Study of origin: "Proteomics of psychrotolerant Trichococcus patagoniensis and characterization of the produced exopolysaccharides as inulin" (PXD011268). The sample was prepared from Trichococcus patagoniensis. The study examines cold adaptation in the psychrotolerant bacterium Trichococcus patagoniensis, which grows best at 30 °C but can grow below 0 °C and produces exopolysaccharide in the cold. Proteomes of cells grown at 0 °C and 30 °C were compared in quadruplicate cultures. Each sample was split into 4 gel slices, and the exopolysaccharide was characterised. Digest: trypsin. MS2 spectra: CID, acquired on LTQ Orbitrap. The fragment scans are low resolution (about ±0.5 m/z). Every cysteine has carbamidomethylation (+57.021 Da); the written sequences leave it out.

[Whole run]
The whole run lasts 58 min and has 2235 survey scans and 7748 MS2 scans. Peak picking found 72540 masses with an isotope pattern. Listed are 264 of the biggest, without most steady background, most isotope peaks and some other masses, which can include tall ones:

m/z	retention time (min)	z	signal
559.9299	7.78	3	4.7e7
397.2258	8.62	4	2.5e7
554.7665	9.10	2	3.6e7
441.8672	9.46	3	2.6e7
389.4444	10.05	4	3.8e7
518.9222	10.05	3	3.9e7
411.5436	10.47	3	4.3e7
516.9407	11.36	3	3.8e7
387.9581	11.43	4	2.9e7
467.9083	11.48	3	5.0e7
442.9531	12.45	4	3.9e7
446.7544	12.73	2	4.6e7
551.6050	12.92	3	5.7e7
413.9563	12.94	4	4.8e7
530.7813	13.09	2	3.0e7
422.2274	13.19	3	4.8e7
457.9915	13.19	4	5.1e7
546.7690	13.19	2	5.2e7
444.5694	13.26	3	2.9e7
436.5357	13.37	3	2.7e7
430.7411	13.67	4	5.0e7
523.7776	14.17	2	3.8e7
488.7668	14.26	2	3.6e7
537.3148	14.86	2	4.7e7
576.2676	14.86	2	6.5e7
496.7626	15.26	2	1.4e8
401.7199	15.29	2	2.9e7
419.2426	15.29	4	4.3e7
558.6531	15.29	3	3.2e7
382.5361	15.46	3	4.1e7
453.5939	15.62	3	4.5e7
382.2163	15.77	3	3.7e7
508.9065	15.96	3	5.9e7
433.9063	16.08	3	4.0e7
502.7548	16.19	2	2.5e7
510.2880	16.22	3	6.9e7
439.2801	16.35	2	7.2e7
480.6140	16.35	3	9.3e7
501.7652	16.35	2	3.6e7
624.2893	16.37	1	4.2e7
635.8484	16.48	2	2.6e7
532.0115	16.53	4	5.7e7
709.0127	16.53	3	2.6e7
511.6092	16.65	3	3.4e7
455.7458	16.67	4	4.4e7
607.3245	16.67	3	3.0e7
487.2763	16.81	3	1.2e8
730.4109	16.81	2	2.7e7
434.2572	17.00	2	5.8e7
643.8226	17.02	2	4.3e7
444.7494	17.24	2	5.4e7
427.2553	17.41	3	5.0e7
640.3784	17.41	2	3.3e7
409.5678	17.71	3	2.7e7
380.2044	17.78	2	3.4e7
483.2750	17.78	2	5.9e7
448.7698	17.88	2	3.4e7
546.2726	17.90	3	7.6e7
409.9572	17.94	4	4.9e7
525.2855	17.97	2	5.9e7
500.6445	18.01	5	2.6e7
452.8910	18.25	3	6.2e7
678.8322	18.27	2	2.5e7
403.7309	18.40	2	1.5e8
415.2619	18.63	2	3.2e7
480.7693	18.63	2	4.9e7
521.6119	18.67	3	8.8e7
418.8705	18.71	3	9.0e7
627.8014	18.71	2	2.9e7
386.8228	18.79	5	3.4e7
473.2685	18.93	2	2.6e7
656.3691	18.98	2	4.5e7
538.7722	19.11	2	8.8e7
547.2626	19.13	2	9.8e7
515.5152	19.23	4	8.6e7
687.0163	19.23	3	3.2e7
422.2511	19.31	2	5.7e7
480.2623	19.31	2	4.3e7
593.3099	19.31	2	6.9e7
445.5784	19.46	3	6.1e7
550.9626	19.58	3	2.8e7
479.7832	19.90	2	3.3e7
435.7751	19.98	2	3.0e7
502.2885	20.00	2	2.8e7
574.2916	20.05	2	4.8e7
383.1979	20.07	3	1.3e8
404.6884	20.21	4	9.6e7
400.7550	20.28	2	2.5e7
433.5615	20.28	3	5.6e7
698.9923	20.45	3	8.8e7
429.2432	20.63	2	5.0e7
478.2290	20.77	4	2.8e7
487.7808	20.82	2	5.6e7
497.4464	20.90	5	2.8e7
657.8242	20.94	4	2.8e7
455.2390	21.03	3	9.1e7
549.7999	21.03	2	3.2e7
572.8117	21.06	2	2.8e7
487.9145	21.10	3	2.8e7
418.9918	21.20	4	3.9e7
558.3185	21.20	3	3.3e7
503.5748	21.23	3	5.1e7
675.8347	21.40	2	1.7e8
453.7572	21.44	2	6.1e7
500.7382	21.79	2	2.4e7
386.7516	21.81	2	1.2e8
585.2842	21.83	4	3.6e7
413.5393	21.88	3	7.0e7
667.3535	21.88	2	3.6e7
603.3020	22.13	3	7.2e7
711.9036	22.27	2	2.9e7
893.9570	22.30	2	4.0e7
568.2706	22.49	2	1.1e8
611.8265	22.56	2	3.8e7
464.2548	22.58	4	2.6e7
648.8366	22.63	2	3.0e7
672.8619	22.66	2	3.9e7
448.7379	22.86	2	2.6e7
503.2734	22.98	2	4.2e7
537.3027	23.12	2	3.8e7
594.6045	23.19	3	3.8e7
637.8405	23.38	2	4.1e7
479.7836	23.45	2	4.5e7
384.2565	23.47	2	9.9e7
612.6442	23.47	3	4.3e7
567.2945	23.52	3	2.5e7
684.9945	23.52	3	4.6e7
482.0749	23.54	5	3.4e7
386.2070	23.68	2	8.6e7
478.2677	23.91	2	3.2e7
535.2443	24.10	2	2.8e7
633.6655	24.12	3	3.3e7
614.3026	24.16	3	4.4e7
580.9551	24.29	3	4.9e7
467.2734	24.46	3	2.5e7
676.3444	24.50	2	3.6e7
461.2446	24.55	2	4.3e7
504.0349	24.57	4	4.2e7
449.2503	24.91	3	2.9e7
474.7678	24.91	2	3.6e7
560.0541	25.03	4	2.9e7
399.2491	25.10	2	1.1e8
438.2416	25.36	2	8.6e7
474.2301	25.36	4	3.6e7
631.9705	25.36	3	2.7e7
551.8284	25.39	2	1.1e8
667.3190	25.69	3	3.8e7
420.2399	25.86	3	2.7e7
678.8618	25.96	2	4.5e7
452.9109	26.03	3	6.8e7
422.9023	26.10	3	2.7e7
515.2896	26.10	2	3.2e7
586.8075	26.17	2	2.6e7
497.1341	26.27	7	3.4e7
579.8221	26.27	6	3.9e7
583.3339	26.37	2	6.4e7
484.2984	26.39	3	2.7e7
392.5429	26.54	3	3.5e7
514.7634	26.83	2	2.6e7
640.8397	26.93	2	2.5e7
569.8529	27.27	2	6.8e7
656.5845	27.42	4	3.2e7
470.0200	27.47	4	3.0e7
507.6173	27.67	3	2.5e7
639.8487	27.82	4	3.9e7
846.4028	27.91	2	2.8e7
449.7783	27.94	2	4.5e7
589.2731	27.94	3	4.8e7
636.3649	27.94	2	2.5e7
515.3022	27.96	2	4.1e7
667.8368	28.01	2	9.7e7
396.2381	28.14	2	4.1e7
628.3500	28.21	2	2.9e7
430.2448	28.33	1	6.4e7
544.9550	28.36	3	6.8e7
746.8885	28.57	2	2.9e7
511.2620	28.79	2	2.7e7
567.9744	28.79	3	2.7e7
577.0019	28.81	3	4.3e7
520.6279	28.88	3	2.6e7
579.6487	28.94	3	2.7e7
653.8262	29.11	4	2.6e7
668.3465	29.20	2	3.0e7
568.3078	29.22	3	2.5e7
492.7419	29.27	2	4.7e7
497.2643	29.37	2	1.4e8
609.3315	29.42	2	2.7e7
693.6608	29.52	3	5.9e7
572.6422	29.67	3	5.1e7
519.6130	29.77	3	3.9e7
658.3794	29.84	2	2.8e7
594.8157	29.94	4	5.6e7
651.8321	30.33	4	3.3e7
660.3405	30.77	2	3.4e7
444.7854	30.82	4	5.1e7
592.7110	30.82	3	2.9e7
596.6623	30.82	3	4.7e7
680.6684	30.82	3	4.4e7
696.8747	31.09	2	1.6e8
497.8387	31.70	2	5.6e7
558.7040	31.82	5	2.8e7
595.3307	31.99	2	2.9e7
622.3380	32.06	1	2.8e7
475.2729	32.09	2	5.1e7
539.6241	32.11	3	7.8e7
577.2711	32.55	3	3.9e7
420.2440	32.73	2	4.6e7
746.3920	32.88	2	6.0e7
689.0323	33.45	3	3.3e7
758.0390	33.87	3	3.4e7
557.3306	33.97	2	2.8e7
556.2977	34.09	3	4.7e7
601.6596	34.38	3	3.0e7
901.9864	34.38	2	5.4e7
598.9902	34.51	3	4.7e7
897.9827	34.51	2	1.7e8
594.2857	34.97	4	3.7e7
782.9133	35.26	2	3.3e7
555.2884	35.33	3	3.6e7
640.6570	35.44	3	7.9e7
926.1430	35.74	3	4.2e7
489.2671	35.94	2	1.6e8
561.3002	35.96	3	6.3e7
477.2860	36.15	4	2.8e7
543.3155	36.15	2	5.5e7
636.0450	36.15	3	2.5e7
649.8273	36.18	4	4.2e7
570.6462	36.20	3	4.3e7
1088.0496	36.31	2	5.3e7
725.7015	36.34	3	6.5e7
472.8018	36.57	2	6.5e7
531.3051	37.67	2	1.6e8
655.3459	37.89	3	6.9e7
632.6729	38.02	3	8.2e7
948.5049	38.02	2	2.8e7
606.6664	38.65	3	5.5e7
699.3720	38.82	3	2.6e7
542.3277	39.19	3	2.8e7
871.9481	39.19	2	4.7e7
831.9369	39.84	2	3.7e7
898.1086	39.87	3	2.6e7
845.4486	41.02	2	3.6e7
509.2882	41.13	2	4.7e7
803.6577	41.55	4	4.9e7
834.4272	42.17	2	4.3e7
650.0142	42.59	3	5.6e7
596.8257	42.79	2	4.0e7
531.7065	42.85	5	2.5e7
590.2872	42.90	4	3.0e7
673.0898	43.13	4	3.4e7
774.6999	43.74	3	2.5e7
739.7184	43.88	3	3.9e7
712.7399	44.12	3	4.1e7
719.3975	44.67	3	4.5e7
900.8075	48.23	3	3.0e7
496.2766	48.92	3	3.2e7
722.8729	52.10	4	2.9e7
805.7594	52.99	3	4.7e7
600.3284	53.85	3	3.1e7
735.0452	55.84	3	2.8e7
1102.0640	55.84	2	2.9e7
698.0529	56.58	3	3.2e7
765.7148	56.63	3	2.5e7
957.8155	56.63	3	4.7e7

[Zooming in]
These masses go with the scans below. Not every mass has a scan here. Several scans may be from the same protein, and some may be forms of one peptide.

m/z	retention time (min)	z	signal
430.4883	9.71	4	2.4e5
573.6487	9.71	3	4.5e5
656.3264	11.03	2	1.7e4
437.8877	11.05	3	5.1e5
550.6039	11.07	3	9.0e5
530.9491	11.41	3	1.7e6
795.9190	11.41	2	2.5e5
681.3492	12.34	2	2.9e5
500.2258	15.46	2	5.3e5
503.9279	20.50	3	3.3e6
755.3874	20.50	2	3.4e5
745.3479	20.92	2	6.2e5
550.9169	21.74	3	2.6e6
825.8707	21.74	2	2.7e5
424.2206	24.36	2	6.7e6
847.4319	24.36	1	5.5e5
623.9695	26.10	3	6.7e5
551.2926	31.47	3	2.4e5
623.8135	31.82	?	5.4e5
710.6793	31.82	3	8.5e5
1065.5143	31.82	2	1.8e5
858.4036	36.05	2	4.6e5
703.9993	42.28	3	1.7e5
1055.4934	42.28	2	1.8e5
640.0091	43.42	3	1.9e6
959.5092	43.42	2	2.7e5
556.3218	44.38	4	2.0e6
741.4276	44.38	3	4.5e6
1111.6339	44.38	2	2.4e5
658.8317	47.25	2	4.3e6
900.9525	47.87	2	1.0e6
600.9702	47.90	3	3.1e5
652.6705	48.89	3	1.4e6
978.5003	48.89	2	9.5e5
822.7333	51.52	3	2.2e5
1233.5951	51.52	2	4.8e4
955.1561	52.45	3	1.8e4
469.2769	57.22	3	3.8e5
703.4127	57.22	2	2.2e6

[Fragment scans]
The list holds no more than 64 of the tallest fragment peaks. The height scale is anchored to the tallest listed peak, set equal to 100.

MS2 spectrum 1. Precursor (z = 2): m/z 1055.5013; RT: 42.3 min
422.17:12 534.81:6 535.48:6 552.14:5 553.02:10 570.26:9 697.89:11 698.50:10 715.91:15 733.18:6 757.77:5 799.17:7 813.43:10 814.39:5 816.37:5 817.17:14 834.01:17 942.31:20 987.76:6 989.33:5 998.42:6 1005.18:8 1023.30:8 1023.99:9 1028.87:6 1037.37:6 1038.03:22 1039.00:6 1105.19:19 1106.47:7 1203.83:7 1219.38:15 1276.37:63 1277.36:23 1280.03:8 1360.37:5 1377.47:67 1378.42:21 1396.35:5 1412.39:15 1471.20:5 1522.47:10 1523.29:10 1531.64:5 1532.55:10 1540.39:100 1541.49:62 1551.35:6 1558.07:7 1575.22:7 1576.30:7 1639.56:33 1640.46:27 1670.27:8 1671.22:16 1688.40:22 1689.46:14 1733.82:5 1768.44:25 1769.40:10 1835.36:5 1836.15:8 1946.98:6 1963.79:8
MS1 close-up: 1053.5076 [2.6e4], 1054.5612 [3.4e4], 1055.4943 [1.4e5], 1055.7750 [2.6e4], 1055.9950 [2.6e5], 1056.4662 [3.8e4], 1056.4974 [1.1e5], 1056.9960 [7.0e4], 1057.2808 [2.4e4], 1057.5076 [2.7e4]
Candidate: NGGLEVYTGNYEDYLFQK, near certain
Protein: ATP-binding cassette subfamily F protein uup (C8U37_1084, A0A2T5IKT8)
Annotated peaks: 1540.39 [y12] | 1377.47 [y11] | 1276.37 [y10] | 1541.49 [y12 iso1] | 1639.56 [y13] | 1640.46 [y13 iso1] | 1768.44 [y14] | 1277.36 [y10 iso1] | 1688.40 [b15] | 1378.42 [y11 iso1] | 942.31 [y7] | 1105.19 [y8] | 834.01 [b8] | 1219.38 [y9] | 1412.39 [b13] | 1689.46 [b15 iso1] | 817.17 [b8-NH3] | 422.17 [y3] | 697.89 [y5] | 553.02 [b6-NH3] | 1769.40 [y14 iso1] | 1522.47 [y12-H2O] | 813.43 [y6] | 1523.29 [y12-H2O iso1] | 570.26 [b6] | 1963.79 [b17] | 1005.18 [b10] | 1575.22 [b14] | 1576.30 [b14 iso1] | 733.18 [b7] | 998.42 [y17^2] | 816.37 [b8-H2O] | 989.33 [y17-H2O^2] | 1360.37 [y11-NH3] | 1835.36 [b16] | 814.39 [y6 iso1] | 552.14 [b6-H2O]

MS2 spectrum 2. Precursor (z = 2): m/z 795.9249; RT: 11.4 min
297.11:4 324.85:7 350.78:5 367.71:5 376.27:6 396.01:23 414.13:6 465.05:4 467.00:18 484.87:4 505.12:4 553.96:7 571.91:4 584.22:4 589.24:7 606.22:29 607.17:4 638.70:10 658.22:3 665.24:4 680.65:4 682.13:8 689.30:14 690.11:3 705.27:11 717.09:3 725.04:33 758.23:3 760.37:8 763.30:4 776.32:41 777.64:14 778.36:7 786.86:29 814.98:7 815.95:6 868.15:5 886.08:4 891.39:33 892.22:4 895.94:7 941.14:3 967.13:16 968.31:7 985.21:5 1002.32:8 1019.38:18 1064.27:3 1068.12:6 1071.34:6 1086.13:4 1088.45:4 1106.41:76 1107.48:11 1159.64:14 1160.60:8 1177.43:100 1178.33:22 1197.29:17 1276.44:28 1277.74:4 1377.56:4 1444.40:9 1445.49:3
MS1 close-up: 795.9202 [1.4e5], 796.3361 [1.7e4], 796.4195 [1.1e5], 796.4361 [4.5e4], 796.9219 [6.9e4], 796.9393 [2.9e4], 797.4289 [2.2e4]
Candidate: AAATVASQDAVTEKTK, near certain
Protein: ATP-binding cassette subfamily F protein uup (C8U37_1084, A0A2T5IKT8)
Annotated peaks: 1177.43 [y11] | 1106.41 [y10] | 776.32 [y7] | 891.39 [y8] | 725.04 [y14^2] | 786.86 [precursor-H2O^2] | 606.22 [y5] | 1276.44 [y12] | 396.01 [b5-H2O] | 1178.33 [y11 iso1] | 467.00 [b6-H2O] | 1019.38 [y9] | 1197.29 [b13-H2O] | 689.30 [y13^2] | 705.27 [y6] | 1107.48 [y10 iso1] | 638.70 [y12^2] | 760.37 [y15^2] | 682.13 [b8-H2O] | 1002.32 [y9-NH3] | 414.13 [b5] | 985.21 [b11] | 1088.45 [y10-H2O] | 892.22 [y8 iso1] | 1377.56 [y13] | 505.12 [y4] | 297.11 [b4-H2O] | 607.17 [y5 iso1] | 758.23 [y7-H2O]

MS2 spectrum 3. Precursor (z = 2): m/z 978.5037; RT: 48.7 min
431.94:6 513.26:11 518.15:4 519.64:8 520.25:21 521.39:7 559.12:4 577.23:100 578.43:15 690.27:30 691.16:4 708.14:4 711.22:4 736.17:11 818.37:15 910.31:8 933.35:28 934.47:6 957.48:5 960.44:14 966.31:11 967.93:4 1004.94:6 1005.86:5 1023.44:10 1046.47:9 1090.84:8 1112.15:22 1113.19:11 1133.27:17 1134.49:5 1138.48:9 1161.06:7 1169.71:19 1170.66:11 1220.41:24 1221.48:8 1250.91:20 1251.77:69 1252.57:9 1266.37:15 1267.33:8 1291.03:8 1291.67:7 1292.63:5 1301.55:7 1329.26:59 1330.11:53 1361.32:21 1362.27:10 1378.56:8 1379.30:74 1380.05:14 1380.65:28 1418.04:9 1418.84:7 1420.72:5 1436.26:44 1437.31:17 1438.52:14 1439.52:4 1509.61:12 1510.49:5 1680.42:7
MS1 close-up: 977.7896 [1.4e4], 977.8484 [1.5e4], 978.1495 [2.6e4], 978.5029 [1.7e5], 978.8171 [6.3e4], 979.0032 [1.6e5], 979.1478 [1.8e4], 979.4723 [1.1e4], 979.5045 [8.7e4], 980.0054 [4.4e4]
Candidate: YGLIAFASSLDQIGPM(+15.99)TR, near certain
Protein: Glutamyl-tRNA(Gln) amidotransferase subunit A (gatA, A0A2T5IMB0)
Annotated peaks: 577.23 [y5] | 1379.30 [b13] | 690.27 [y6] | 933.35 [y8] | 1220.41 [y11] | 520.25 [y4] | 1133.27 [y10] | 818.37 [y7] | 1266.37 [b12] | 1509.61 [y14] | 736.17 [b7] | 1023.44 [b10] | 1046.47 [y9] | 1138.48 [b11] | 1221.48 [y11 iso1] | 1267.33 [b12 iso1] | 910.31 [b9] | 1291.67 [y12] | 521.39 [y4 iso1] | 934.47 [y8 iso1] | 1292.63 [y12 iso1] | 1420.72 [y13-H2O] | 1510.49 [y14 iso1] | 518.15 [b5] | 708.14 [a7] | 691.16 [y6 iso1] | 559.12 [y5-H2O]

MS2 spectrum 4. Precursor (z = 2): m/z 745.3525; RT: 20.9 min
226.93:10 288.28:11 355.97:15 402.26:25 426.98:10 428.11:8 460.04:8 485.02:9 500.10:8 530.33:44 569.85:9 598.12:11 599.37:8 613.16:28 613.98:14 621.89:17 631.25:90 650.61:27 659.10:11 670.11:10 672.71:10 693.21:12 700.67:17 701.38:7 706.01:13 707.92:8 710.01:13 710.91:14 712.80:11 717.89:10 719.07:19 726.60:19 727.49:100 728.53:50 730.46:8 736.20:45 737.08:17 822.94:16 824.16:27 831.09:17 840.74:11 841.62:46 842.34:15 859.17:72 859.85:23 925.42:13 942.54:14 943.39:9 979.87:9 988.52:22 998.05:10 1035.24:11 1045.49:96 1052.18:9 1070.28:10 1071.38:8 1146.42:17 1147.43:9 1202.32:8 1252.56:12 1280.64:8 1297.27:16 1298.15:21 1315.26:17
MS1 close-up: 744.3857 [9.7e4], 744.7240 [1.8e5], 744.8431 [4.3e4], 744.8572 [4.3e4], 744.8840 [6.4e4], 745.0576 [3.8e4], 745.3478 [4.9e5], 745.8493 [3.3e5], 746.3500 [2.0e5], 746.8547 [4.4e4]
Candidate: GDGNTGEDITQNLR, near certain
Protein: DNA ligase (ligA, A0A2T5IMC0)
Annotated peaks: 1045.49 [y9] | 631.25 [y5 or b7] | 859.17 [b9 or y7] | 736.20 [precursor-H2O^2] | 530.33 [y4] | 613.16 [b7-H2O or y5-H2O] | 402.26 [y3] | 988.52 [y8] | 1146.42 [y10] | 842.34 [b9-NH3 or y7-NH3] | 288.28 [y2] | 426.98 [b5-H2O] | 1070.28 [b11-H2O] | 1147.43 [y10 iso1] | 485.02 [b6-NH3] | 1202.32 [b12]

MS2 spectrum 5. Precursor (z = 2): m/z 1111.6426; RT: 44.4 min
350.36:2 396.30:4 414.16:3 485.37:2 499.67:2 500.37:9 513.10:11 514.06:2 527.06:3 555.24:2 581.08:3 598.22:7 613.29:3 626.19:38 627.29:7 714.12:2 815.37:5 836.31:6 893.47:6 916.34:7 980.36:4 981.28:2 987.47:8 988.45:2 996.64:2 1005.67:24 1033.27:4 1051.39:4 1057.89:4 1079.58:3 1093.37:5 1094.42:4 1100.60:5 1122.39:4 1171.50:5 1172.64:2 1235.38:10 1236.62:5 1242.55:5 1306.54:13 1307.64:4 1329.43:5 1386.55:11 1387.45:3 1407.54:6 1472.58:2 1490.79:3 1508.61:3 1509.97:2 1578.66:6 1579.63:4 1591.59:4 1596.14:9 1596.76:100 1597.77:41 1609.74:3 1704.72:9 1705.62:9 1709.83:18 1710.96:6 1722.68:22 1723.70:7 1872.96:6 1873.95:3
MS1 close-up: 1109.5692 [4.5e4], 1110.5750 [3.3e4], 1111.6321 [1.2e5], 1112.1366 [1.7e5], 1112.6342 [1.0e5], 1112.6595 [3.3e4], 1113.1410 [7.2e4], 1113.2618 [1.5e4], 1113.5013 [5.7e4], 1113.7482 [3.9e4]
Candidate: VLHYLPLGSAALATTTLPLDR, near certain
Protein: Argininosuccinate lyase (argH, A0A2T5IPF2)
Annotated peaks: 1596.76 [y16] | 1597.77 [y16 iso1] | 626.19 [b5] | 1005.67 [y19^2] | 1722.68 [b17] | 1709.83 [y17] | 1306.54 [b13] | 513.10 [b4] | 1386.55 [y14] | 1235.38 [b12] | 1704.72 [b17-H2O] | 1705.62 [b17-H2O iso1] | 987.47 [y9] | 598.22 [a5] | 1723.70 [b17 iso1] | 627.29 [b5 iso1] | 916.34 [y8] | 1578.66 [y16-H2O] | 1710.96 [y17 iso1] | 1872.96 [y18] | 893.47 [b8] | 836.31 [b7] | 1407.54 [b14] | 1242.55 [y12] | 1100.60 [y10] | 1171.50 [y11] | 1329.43 [y13] | 815.37 [y7] | 1307.64 [b13 iso1] | 980.36 [b9] | 1122.39 [b11] | 1591.59 [b16-H2O] | 1033.27 [b10-H2O] | 1051.39 [b10] | 1873.95 [y18 iso1] | 613.29 [y5] | 1609.74 [b16] | 1508.61 [b15] | 1387.45 [y14 iso1] | 1490.79 [b15-H2O] | 988.45 [y9 iso1] | 1172.64 [y11 iso1] | 514.06 [b4 iso1] | 981.28 [b9 iso1]

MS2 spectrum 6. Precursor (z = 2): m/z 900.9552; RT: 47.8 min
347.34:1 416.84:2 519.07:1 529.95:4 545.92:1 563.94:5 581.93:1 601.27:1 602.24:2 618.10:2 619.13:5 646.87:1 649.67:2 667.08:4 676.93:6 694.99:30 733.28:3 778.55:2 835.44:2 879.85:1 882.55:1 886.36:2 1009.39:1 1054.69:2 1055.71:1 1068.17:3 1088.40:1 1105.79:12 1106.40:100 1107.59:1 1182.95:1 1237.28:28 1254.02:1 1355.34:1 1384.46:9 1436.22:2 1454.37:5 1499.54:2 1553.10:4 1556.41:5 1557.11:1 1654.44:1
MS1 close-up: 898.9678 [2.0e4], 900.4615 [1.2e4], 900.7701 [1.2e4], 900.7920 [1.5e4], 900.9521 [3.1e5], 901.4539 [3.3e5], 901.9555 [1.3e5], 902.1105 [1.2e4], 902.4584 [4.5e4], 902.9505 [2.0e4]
Candidate: MLGDFMPIYDATVVTK, near certain
Protein: Glutamyl-tRNA(Gln) amidotransferase subunit A (gatA, A0A2T5IMB0)
Annotated peaks: 1106.40 [y10] | 694.99 [b6] | 1237.28 [y11] | 1384.46 [y12] | 676.93 [b6-H2O] | 619.13 [y11^2] | 1556.41 [y14] | 563.94 [b5] | 1454.37 [b13] | 667.08 [a6] | 529.95 [y5-NH3] | 1068.17 [b9] | 733.28 [y7] | 416.84 [b4] | 618.10 [y6] | 545.92 [b5-H2O] | 1107.59 [y10 iso1] | 1355.34 [b12]

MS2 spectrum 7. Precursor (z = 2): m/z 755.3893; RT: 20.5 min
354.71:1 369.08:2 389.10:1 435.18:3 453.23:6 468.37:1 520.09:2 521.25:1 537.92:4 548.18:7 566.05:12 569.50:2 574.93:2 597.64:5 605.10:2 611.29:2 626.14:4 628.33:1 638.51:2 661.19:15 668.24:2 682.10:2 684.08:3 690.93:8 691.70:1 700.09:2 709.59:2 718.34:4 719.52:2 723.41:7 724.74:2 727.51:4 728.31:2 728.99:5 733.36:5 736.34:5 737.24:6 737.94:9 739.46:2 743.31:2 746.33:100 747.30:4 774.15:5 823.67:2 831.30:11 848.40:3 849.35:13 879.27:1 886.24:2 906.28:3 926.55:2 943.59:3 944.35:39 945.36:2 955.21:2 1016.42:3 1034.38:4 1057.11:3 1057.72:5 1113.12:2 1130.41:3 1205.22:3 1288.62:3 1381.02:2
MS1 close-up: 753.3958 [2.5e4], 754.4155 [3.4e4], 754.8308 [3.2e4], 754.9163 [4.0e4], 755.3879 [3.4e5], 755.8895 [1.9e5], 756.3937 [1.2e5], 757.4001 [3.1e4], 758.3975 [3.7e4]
Candidate: EGEHIGLIGQNGTGK, near certain
Protein: ATP-binding cassette subfamily F protein uup (C8U37_1084, A0A2T5IKT8)
Annotated peaks: 746.33 [precursor-H2O^2] | 944.35 [y10] | 661.19 [y7] | 849.35 [b8] | 566.05 [b5] | 831.30 [b8-H2O] | 690.93 [y14^2] | 548.18 [b5-H2O] | 453.23 [b4] | 774.15 [y8] | 736.34 [b7] | 1034.38 [b10] | 718.34 [b7-H2O] | 1130.41 [b11-H2O] | 1288.62 [b13-H2O] | 1016.42 [b10-H2O] | 906.28 [b9] | 945.36 [y10 iso1] | 719.52 [b7-H2O iso1]

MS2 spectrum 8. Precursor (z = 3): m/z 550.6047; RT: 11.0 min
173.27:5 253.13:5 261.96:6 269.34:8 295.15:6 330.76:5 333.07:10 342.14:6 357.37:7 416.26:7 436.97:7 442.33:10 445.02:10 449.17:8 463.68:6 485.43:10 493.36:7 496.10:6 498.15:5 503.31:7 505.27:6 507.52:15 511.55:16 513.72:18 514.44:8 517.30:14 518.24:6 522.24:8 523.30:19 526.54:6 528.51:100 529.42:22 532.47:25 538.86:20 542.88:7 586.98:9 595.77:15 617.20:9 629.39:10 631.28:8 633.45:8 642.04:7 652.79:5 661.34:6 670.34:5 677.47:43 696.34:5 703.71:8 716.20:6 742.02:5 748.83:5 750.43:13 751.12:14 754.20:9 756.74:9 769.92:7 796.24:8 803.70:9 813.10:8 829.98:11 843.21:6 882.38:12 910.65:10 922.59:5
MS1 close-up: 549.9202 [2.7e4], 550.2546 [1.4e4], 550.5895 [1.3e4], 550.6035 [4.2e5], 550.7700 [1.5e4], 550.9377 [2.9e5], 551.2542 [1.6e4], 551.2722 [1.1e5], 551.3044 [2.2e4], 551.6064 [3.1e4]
Candidate: unidentified

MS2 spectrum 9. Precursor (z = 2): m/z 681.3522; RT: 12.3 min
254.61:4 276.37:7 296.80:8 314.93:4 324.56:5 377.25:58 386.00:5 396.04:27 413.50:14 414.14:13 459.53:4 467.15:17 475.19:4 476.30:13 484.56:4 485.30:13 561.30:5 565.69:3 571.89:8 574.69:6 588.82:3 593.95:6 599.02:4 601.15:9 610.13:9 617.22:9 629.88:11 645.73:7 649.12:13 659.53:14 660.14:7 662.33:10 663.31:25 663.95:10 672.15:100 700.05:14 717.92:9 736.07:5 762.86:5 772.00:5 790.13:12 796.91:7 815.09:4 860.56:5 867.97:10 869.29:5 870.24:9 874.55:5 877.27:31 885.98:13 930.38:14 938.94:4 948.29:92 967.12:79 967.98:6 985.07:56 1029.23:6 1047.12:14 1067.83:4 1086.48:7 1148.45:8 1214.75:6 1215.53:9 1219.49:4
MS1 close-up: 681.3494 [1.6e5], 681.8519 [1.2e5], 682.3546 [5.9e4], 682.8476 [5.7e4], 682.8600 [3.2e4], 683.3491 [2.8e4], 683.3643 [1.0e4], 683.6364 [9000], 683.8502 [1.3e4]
Compared with scan 2, this peptide measures about 229.15 Da lighter. The peaks in common include that scan's b5 and b11. Moved by the same mass: that scan's y5 to 377.25 (y3 here), y6 to 476.30 (y4 here), y8 to 662.33 (y6 here), y9 to 790.13 (y7 here), y10 to 877.27 (y8 here).
Candidate: AAATVASQDAVTEK, near certain
Protein: ATP-binding cassette subfamily F protein uup (C8U37_1084, A0A2T5IKT8)
Annotated peaks: 672.15 [precursor-H2O^2] | 948.29 [y9] | 377.25 [y3] | 985.07 [b11] | 877.27 [y8] | 396.04 [b5-H2O] | 467.15 [b6-H2O] | 930.38 [y9-H2O] | 700.05 [b8] | 485.30 [b6] | 414.14 [b5] | 476.30 [y4] | 790.13 [y7] | 662.33 [y6] | 601.15 [y12-H2O^2] | 1215.53 [b13] | 610.13 [y12^2] | 1148.45 [y11] | 645.73 [y13^2] | 1086.48 [b12] | 574.69 [y11^2] | 1029.23 [y10-H2O] | 386.00 [a5] | 869.29 [b10-NH3] | 815.09 [b9] | 314.93 [b4] | 1219.49 [y12]

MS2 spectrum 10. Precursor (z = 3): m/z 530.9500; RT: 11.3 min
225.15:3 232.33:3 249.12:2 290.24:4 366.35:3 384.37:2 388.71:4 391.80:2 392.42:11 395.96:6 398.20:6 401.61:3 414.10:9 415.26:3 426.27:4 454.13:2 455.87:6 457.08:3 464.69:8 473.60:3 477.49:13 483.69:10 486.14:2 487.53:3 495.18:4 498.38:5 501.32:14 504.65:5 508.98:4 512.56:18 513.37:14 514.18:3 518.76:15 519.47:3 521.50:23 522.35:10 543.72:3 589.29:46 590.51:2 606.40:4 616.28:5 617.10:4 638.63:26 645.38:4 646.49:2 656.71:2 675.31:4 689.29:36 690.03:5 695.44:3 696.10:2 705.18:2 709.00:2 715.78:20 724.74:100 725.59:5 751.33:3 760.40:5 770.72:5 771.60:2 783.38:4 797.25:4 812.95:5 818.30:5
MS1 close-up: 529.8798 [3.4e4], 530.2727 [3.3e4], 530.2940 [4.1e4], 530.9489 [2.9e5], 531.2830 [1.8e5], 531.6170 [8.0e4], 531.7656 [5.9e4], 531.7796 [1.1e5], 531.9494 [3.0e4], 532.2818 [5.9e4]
Same neutral mass as scan 2, in a different charge state and at about the same time. Shared peaks include that scan's b5, y5, y12^2, y13^2 and y14^2.
Candidate: AAATVASQDAVTEKTK, near certain
Protein: ATP-binding cassette subfamily F protein uup (C8U37_1084, A0A2T5IKT8)
Annotated peaks: 724.74 [y14^2] | 589.29 [y11^2] | 689.29 [y13^2] | 638.63 [y12^2] | 501.32 [y9-H2O^2 or y15-H2O^3] | 483.69 [y14^3] | 414.10 [b5] | 606.40 [y5] | 415.26 [b5 iso1]

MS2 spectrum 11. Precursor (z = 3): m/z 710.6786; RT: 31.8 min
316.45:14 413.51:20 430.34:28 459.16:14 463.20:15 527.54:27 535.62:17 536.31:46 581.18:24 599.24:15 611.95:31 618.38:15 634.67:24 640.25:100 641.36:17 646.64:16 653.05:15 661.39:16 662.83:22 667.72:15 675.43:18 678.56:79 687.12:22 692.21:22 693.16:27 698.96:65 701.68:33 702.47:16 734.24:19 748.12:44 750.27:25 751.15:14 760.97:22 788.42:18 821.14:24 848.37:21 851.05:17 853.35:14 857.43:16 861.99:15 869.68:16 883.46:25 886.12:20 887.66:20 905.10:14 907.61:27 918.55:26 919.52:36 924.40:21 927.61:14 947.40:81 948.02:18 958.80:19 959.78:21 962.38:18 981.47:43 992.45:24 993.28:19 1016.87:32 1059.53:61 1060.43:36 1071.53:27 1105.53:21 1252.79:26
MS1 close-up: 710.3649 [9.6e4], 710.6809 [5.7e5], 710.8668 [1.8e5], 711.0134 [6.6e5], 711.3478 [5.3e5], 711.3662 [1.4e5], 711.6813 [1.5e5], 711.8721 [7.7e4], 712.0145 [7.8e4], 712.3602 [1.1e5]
Candidate: ASQKGYLNATDCADFLVEK, very likely
Protein: Argininosuccinate lyase (argH, A0A2T5IPF2)
Annotated peaks: 981.47 [y8] | 750.27 [y6] | 821.14 [y7] | 992.45 [b18^2] | 634.67 [y11^2] | 687.12 [y18^3] | 599.24 [y10^2] | 751.15 [y6 iso1]

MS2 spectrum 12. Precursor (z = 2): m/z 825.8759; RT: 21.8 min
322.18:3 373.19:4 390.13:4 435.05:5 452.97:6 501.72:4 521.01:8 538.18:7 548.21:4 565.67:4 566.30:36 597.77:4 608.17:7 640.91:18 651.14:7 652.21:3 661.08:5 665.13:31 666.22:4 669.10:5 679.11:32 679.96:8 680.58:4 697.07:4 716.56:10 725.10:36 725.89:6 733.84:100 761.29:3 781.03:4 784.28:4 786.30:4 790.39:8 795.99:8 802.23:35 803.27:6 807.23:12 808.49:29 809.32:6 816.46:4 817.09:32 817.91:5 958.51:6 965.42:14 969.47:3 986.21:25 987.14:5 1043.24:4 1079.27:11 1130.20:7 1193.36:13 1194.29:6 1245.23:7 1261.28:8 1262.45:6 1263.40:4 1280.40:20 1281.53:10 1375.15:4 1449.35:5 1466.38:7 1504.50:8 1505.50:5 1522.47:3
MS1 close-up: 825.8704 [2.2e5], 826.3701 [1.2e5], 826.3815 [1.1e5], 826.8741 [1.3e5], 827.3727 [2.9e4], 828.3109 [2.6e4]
Candidate: AIWSNNYHGSMNEK, near certain
Protein: Argininosuccinate lyase (argH, A0A2T5IPF2)
Annotated peaks: 733.84 [y12^2] | 802.23 [y7] | 817.09 [precursor-H2O^2] | 665.13 [y6] | 986.21 [b8] | 1280.40 [y11] | 640.91 [y11^2] | 965.42 [y8] | 1193.36 [y10] | 1079.27 [y9] | 1281.53 [y11 iso1] | 521.01 [y4] | 1261.28 [b11] | 790.39 [y13^2] | 1504.50 [b13] | 1466.38 [y12] | 1130.20 [b10] | 608.17 [y5] | 803.27 [y7 iso1] | 1194.29 [y10 iso1] | 1505.50 [b13 iso1] | 669.10 [b6-NH3] | 1449.35 [y12-NH3] | 987.14 [b8 iso1] | 1043.24 [b9] | 666.22 [y6 iso1] | 784.28 [y7-H2O] | 390.13 [y3]

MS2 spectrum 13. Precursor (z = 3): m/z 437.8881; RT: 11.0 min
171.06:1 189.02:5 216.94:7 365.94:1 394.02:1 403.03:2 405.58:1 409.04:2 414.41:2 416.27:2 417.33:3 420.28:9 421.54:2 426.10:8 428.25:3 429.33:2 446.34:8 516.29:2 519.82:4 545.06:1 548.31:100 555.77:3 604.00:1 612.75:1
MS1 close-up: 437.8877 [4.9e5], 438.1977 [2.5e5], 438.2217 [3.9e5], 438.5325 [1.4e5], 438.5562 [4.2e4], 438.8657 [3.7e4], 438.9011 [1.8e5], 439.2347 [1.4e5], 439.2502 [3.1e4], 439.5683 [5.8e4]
Candidate: SEGFGM(+15.99)EVKRR, near certain
Protein: Glutamyl-tRNA(Gln) amidotransferase subunit A (gatA, A0A2T5IMB0)
Annotated peaks: 548.31 [y9^2] | 446.34 [y7^2] | 216.94 [b2] | 189.02 [a2] | 519.82 [y8^2]

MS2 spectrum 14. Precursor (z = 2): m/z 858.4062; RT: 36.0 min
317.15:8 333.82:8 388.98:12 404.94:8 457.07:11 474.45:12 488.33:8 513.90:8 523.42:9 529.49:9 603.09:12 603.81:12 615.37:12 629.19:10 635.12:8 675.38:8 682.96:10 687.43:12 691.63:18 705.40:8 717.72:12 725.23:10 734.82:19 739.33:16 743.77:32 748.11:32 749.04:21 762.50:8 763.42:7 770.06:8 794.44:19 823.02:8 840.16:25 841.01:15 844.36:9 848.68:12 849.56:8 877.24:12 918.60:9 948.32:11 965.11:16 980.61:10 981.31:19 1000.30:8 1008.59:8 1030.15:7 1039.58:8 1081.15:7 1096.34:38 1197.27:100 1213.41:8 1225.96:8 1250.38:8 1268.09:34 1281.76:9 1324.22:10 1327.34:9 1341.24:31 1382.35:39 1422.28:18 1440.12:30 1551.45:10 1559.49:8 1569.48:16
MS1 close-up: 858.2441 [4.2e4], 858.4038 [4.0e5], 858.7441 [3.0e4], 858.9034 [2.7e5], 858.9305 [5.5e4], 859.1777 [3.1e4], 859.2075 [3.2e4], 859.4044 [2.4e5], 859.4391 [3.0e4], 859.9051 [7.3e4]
Candidate: GYLNATDCADFLVEK, near certain
Protein: Argininosuccinate lyase (argH, A0A2T5IPF2)
Annotated peaks: 1197.27 [y10] | 1382.35 [y12] | 1096.34 [y9] | 1268.09 [y11] | 748.11 [y13^2] | 1341.24 [b12] | 981.31 [y8] | 691.63 [y12^2] | 1422.28 [b13-H2O] | 1569.48 [b14] | 877.24 [b8-H2O] | 603.09 [b6-NH3] | 1324.22 [b12-NH3] | 1551.45 [b14-H2O] | 333.82 [b3] | 635.12 [y5] | 1250.38 [y11-H2O] | 1081.15 [b10]

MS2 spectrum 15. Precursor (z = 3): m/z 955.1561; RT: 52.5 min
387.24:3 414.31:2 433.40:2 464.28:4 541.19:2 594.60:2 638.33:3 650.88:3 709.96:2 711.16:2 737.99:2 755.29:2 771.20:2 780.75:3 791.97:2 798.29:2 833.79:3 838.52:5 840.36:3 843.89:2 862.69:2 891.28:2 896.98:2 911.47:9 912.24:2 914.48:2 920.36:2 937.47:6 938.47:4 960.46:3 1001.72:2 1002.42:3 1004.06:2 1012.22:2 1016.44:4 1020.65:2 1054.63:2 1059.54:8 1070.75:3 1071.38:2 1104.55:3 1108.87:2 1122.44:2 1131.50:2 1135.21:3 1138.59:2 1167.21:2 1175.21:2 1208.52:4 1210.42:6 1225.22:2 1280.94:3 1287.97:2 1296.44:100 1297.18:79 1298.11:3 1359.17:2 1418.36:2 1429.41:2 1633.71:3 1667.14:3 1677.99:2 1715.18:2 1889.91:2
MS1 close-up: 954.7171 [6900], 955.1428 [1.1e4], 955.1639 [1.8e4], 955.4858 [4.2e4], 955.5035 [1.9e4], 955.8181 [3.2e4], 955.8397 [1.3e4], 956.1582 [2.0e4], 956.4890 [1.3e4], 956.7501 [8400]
Candidate: no confident match

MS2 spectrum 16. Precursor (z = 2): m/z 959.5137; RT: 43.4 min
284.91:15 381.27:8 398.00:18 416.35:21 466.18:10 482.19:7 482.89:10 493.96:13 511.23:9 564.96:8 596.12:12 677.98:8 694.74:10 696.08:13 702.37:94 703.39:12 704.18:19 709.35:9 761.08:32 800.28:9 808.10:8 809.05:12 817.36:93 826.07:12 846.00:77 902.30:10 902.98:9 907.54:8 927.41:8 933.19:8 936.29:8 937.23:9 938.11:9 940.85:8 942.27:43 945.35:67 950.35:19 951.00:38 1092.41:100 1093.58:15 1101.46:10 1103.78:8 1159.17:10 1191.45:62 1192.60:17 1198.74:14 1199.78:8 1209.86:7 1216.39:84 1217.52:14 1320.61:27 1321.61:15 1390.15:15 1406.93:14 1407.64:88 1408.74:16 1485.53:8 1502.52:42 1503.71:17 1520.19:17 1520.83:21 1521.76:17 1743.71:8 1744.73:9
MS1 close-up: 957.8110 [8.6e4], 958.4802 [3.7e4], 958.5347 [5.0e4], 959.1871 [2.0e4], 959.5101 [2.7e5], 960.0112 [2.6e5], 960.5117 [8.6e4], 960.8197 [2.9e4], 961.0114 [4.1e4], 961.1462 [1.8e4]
Candidate: NLGLISEVFKDGNDLQR, near certain
Protein: Amidophosphoribosyltransferase (purF, A0A2T5IIH2)
Annotated peaks: 1092.41 [y9] | 702.37 [y6] | 817.36 [y7] | 1407.64 [y12] | 1216.39 [b11] | 846.00 [y15^2] | 945.35 [y8] | 1191.45 [y10] | 1502.52 [b14] | 761.08 [y13^2] | 1320.61 [y11] | 1520.83 [y13] | 416.35 [y3] | 950.35 [precursor-H2O^2] | 704.18 [y12^2] | 398.00 [b4] | 1192.60 [y10 iso1] | 1521.76 [y13 iso1] | 1503.71 [b14 iso1] | 1408.74 [y12 iso1] | 1321.61 [y11 iso1] | 284.91 [b3] | 1093.58 [y9 iso1] | 1217.52 [b11 iso1] | 703.39 [y6 iso1] | 596.12 [y10^2] | 1101.46 [b10] | 902.30 [y16^2] | 511.23 [b5] | 800.28 [y7-NH3] | 1744.73 [b16 iso1] | 709.35 [b7-H2O] | 381.27 [b4-NH3] | 1743.71 [b16] | 927.41 [y8-H2O] | 1485.53 [b14-NH3]

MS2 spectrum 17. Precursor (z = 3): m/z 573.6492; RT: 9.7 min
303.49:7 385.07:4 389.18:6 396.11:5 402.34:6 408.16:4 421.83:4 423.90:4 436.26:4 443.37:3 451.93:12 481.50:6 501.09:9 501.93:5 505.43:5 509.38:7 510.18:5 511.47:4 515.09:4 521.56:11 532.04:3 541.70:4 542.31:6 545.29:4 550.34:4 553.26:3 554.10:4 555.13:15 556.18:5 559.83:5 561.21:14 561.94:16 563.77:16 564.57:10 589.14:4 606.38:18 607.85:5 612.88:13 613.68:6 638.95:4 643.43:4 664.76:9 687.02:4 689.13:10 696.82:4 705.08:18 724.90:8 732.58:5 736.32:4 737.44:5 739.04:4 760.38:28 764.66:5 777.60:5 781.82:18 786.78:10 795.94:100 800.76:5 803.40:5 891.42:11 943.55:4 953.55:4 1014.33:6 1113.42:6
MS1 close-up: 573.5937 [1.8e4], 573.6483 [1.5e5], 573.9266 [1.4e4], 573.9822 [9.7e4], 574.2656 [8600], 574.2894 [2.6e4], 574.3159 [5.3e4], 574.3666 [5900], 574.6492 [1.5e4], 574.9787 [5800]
Compared with scan 2, this peptide measures about 128.09 Da heavier. Recurring here: that scan's y5, y6, y8, y12^2, y13^2, y14^2 and y15^2. Shifted by that mass: scan 2's b5 to 542.31 (b6 here), b11 to 1113.42 (b12 here).
Candidate: KAAATVASQDAVTEKTK, near certain
Protein: ATP-binding cassette subfamily F protein uup (C8U37_1084, A0A2T5IKT8)
Annotated peaks: 795.94 [y16^2] | 760.38 [y15^2] | 606.38 [y5] | 705.08 [y6] | 891.42 [y8] | 786.78 [b16^2 or y16-H2O^2] | 689.13 [y13^2] | 724.90 [y14^2] | 542.31 [b6] | 1113.42 [b12] | 1014.33 [b11] | 607.85 [b13^2] | 943.55 [b10] | 638.95 [y12^2] | 736.32 [b15^2]

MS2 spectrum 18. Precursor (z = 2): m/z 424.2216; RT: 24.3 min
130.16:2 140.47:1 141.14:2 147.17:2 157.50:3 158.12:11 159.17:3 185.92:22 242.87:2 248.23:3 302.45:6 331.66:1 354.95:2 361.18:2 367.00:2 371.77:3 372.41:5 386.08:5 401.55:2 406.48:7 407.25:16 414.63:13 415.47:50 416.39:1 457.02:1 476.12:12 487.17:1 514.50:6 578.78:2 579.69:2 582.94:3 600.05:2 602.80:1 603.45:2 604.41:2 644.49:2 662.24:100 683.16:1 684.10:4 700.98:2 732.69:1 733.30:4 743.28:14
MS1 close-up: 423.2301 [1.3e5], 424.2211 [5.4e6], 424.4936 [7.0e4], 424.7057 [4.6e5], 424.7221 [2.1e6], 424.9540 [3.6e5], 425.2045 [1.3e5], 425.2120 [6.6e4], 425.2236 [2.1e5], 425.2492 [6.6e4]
Candidate: NAWDLTK, near certain
Protein: Glutamyl-tRNA(Gln) amidotransferase subunit A (gatA, A0A2T5IMB0)
Annotated peaks: 662.24 [y5] | 415.47 [precursor-H2O^2] | 185.92 [b2] | 476.12 [y4] | 158.12 [a2] | 684.10 [b6-NH3] | 733.30 [y6] | 248.23 [y2] | 354.95 [b3-NH3] | 147.17 [y1]

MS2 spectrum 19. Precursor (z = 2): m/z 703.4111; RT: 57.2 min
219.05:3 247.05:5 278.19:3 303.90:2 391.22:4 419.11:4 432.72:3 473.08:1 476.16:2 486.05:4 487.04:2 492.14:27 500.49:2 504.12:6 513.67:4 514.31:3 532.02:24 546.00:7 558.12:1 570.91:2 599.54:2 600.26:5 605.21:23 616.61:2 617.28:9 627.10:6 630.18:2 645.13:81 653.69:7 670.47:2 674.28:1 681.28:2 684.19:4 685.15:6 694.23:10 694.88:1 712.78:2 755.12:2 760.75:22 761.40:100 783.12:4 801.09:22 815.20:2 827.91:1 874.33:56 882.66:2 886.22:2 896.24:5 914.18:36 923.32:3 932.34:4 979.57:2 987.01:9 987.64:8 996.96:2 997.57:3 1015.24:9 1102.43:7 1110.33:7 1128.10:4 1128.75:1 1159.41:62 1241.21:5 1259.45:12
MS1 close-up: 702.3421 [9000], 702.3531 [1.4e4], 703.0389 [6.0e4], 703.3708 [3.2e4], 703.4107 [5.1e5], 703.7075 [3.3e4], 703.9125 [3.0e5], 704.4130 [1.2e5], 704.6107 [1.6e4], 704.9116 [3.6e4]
Candidate: VFGDLIGVLTLMK, near certain
Protein: Argininosuccinate lyase (argH, A0A2T5IPF2)
Annotated peaks: 761.40 [y7] | 645.13 [b6] | 1159.41 [y11] | 874.33 [y8] | 914.18 [b9] | 492.14 [y4] | 532.02 [b5] | 605.21 [y5] | 801.09 [b8] | 1259.45 [b12] | 694.23 [precursor-H2O^2] | 1015.24 [b10] | 617.28 [a6] | 1102.43 [y10] | 1110.33 [b11-H2O] | 653.69 [y12^2] | 504.12 [a5] | 627.10 [b6-H2O] | 896.24 [b9-H2O] | 247.05 [b2] | 419.11 [b4] | 783.12 [b8-H2O] | 684.19 [b7-H2O] | 219.05 [a2]

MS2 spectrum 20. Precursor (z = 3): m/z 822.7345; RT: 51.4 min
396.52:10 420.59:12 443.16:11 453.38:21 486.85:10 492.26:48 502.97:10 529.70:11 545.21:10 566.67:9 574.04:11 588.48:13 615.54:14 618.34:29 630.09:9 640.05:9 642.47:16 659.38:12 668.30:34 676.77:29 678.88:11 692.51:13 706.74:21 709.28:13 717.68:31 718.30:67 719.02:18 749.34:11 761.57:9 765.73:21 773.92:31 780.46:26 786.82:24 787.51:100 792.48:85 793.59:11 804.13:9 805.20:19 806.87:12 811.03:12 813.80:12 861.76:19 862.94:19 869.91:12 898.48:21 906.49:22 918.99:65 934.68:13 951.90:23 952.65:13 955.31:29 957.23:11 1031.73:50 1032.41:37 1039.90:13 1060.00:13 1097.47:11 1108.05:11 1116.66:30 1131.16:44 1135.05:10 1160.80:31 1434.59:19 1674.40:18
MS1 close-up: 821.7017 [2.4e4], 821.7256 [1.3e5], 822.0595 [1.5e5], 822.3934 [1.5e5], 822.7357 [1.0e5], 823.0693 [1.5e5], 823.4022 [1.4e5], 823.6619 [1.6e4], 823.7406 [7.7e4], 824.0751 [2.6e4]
Candidate: AYEEALELLVNDSLNPDYQNR, very likely
Protein: ATP-binding cassette subfamily F protein uup (C8U37_1084, A0A2T5IKT8)
Annotated peaks: 792.48 [y6] | 718.30 [y12^2] | 1032.41 [b9] | 668.30 [y11^2] | 1116.66 [y19^2] | 951.90 [y16^2] | 906.49 [y7] | 1434.59 [y12] | 659.38 [y11-H2O^2 or b6-H2O] | 793.59 [y6 iso1] | 566.67 [b10^2]

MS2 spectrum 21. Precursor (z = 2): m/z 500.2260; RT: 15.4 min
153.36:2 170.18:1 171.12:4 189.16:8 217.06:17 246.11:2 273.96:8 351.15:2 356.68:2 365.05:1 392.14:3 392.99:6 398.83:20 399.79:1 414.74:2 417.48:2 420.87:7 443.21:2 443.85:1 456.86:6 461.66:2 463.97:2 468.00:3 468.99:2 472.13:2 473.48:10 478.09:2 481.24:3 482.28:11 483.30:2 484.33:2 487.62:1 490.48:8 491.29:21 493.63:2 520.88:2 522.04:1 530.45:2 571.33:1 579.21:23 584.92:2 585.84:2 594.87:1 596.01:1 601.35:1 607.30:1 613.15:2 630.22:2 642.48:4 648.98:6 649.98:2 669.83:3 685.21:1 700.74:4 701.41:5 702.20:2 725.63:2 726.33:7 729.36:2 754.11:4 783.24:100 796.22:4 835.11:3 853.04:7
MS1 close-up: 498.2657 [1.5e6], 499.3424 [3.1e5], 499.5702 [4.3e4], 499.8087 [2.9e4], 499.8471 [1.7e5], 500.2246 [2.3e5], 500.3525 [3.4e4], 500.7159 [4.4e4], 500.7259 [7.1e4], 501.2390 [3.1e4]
Candidate: SEGFGM(+15.99)EVK, near certain
Protein: Glutamyl-tRNA(Gln) amidotransferase subunit A (gatA, A0A2T5IMB0)
Annotated peaks: 783.24 [y7] | 579.21 [y5] | 491.29 [precursor-H2O^2] | 217.06 [b2] | 273.96 [b3] | 189.16 [a2] | 853.04 [b8] | 420.87 [b4] | 754.11 [b7] | 392.14 [y7^2] | 835.11 [b8-H2O]

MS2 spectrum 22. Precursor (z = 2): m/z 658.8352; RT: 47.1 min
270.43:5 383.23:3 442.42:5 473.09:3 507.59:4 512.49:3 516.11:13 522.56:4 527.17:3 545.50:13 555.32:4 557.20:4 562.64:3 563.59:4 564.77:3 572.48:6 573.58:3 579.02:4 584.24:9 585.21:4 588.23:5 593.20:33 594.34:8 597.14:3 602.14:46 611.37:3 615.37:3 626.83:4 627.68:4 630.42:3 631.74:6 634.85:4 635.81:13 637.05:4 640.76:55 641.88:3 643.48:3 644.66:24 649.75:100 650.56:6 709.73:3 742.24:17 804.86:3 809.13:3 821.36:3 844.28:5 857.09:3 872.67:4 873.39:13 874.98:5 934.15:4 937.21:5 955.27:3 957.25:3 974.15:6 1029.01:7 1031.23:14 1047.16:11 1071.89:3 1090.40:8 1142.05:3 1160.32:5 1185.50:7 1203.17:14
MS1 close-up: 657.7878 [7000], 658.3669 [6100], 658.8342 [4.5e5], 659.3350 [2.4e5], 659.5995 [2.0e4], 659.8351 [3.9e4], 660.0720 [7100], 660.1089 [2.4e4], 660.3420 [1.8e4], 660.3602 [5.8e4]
Candidate: none found

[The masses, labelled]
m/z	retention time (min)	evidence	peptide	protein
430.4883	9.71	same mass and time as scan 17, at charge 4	KAAATVASQDAVTEKTK	ATP-binding cassette subfamily F protein uup (A0A2T5IKT8)
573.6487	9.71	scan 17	KAAATVASQDAVTEKTK	ATP-binding cassette subfamily F protein uup (A0A2T5IKT8)
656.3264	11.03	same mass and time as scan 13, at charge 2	SEGFGM(+15.99)EVKRR	gatA
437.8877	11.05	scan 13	SEGFGM(+15.99)EVKRR	gatA
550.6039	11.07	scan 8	not assigned	-
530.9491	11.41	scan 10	AAATVASQDAVTEKTK	ATP-binding cassette subfamily F protein uup (A0A2T5IKT8)
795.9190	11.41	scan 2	AAATVASQDAVTEKTK	ATP-binding cassette subfamily F protein uup (A0A2T5IKT8)
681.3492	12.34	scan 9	AAATVASQDAVTEK	ATP-binding cassette subfamily F protein uup (A0A2T5IKT8)
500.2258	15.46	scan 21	SEGFGM(+15.99)EVK	gatA
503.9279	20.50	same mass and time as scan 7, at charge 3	EGEHIGLIGQNGTGK	ATP-binding cassette subfamily F protein uup (A0A2T5IKT8)
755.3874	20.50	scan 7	EGEHIGLIGQNGTGK	ATP-binding cassette subfamily F protein uup (A0A2T5IKT8)
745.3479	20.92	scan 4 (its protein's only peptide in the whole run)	GDGNTGEDITQNLR	ligA (rests on one peptide)
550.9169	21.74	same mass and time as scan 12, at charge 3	AIWSNNYHGSMNEK	argH
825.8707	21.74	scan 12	AIWSNNYHGSMNEK	argH
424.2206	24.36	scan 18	NAWDLTK	gatA
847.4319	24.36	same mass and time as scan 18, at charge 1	NAWDLTK	gatA
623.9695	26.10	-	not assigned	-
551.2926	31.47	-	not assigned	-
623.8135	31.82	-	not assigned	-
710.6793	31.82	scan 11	ASQKGYLNATDCADFLVEK	argH
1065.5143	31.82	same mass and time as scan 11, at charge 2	ASQKGYLNATDCADFLVEK	argH
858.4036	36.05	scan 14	GYLNATDCADFLVEK	argH
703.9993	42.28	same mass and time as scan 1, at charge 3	NGGLEVYTGNYEDYLFQK	ATP-binding cassette subfamily F protein uup (A0A2T5IKT8)
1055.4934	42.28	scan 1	NGGLEVYTGNYEDYLFQK	ATP-binding cassette subfamily F protein uup (A0A2T5IKT8)
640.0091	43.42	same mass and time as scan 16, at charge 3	NLGLISEVFKDGNDLQR	purF
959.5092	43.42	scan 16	NLGLISEVFKDGNDLQR	purF
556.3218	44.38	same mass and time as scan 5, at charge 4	VLHYLPLGSAALATTTLPLDR	argH
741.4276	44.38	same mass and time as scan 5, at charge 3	VLHYLPLGSAALATTTLPLDR	argH
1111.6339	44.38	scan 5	VLHYLPLGSAALATTTLPLDR	argH
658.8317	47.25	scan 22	not assigned	-
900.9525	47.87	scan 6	MLGDFMPIYDATVVTK	gatA
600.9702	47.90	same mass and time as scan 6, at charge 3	MLGDFMPIYDATVVTK	gatA
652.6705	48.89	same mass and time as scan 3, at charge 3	YGLIAFASSLDQIGPM(+15.99)TR	gatA
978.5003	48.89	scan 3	YGLIAFASSLDQIGPM(+15.99)TR	gatA
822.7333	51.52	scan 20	AYEEALELLVNDSLNPDYQNR	ATP-binding cassette subfamily F protein uup (A0A2T5IKT8)
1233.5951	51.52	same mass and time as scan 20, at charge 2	AYEEALELLVNDSLNPDYQNR	ATP-binding cassette subfamily F protein uup (A0A2T5IKT8)
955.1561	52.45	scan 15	not assigned	-
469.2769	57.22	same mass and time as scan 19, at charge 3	VFGDLIGVLTLMK	argH
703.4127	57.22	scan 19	VFGDLIGVLTLMK	argH

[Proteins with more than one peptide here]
- Scans 1, 2, 7, 9, 10, 17 and 20: 6 peptides of ATP-binding cassette subfamily F protein uup (C8U37_1084, A0A2T5IKT8). These scans cover residues 28-42, 100-120, 230-247 and 545-561 of its 631 residues.
- Scans 3, 6, 13, 18 and 21: 5 peptides of Glutamyl-tRNA(Gln) amidotransferase subunit A (gatA, A0A2T5IMB0). These scans cover residues 93-108, 141-147, 199-216 and 346-356 of its 484 residues.
- Scans 5, 11, 12, 14 and 19: 5 peptides of Argininosuccinate lyase (argH, A0A2T5IPF2). These scans cover residues 2-15, 189-209, 299-311 and 359-377 of its 463 residues.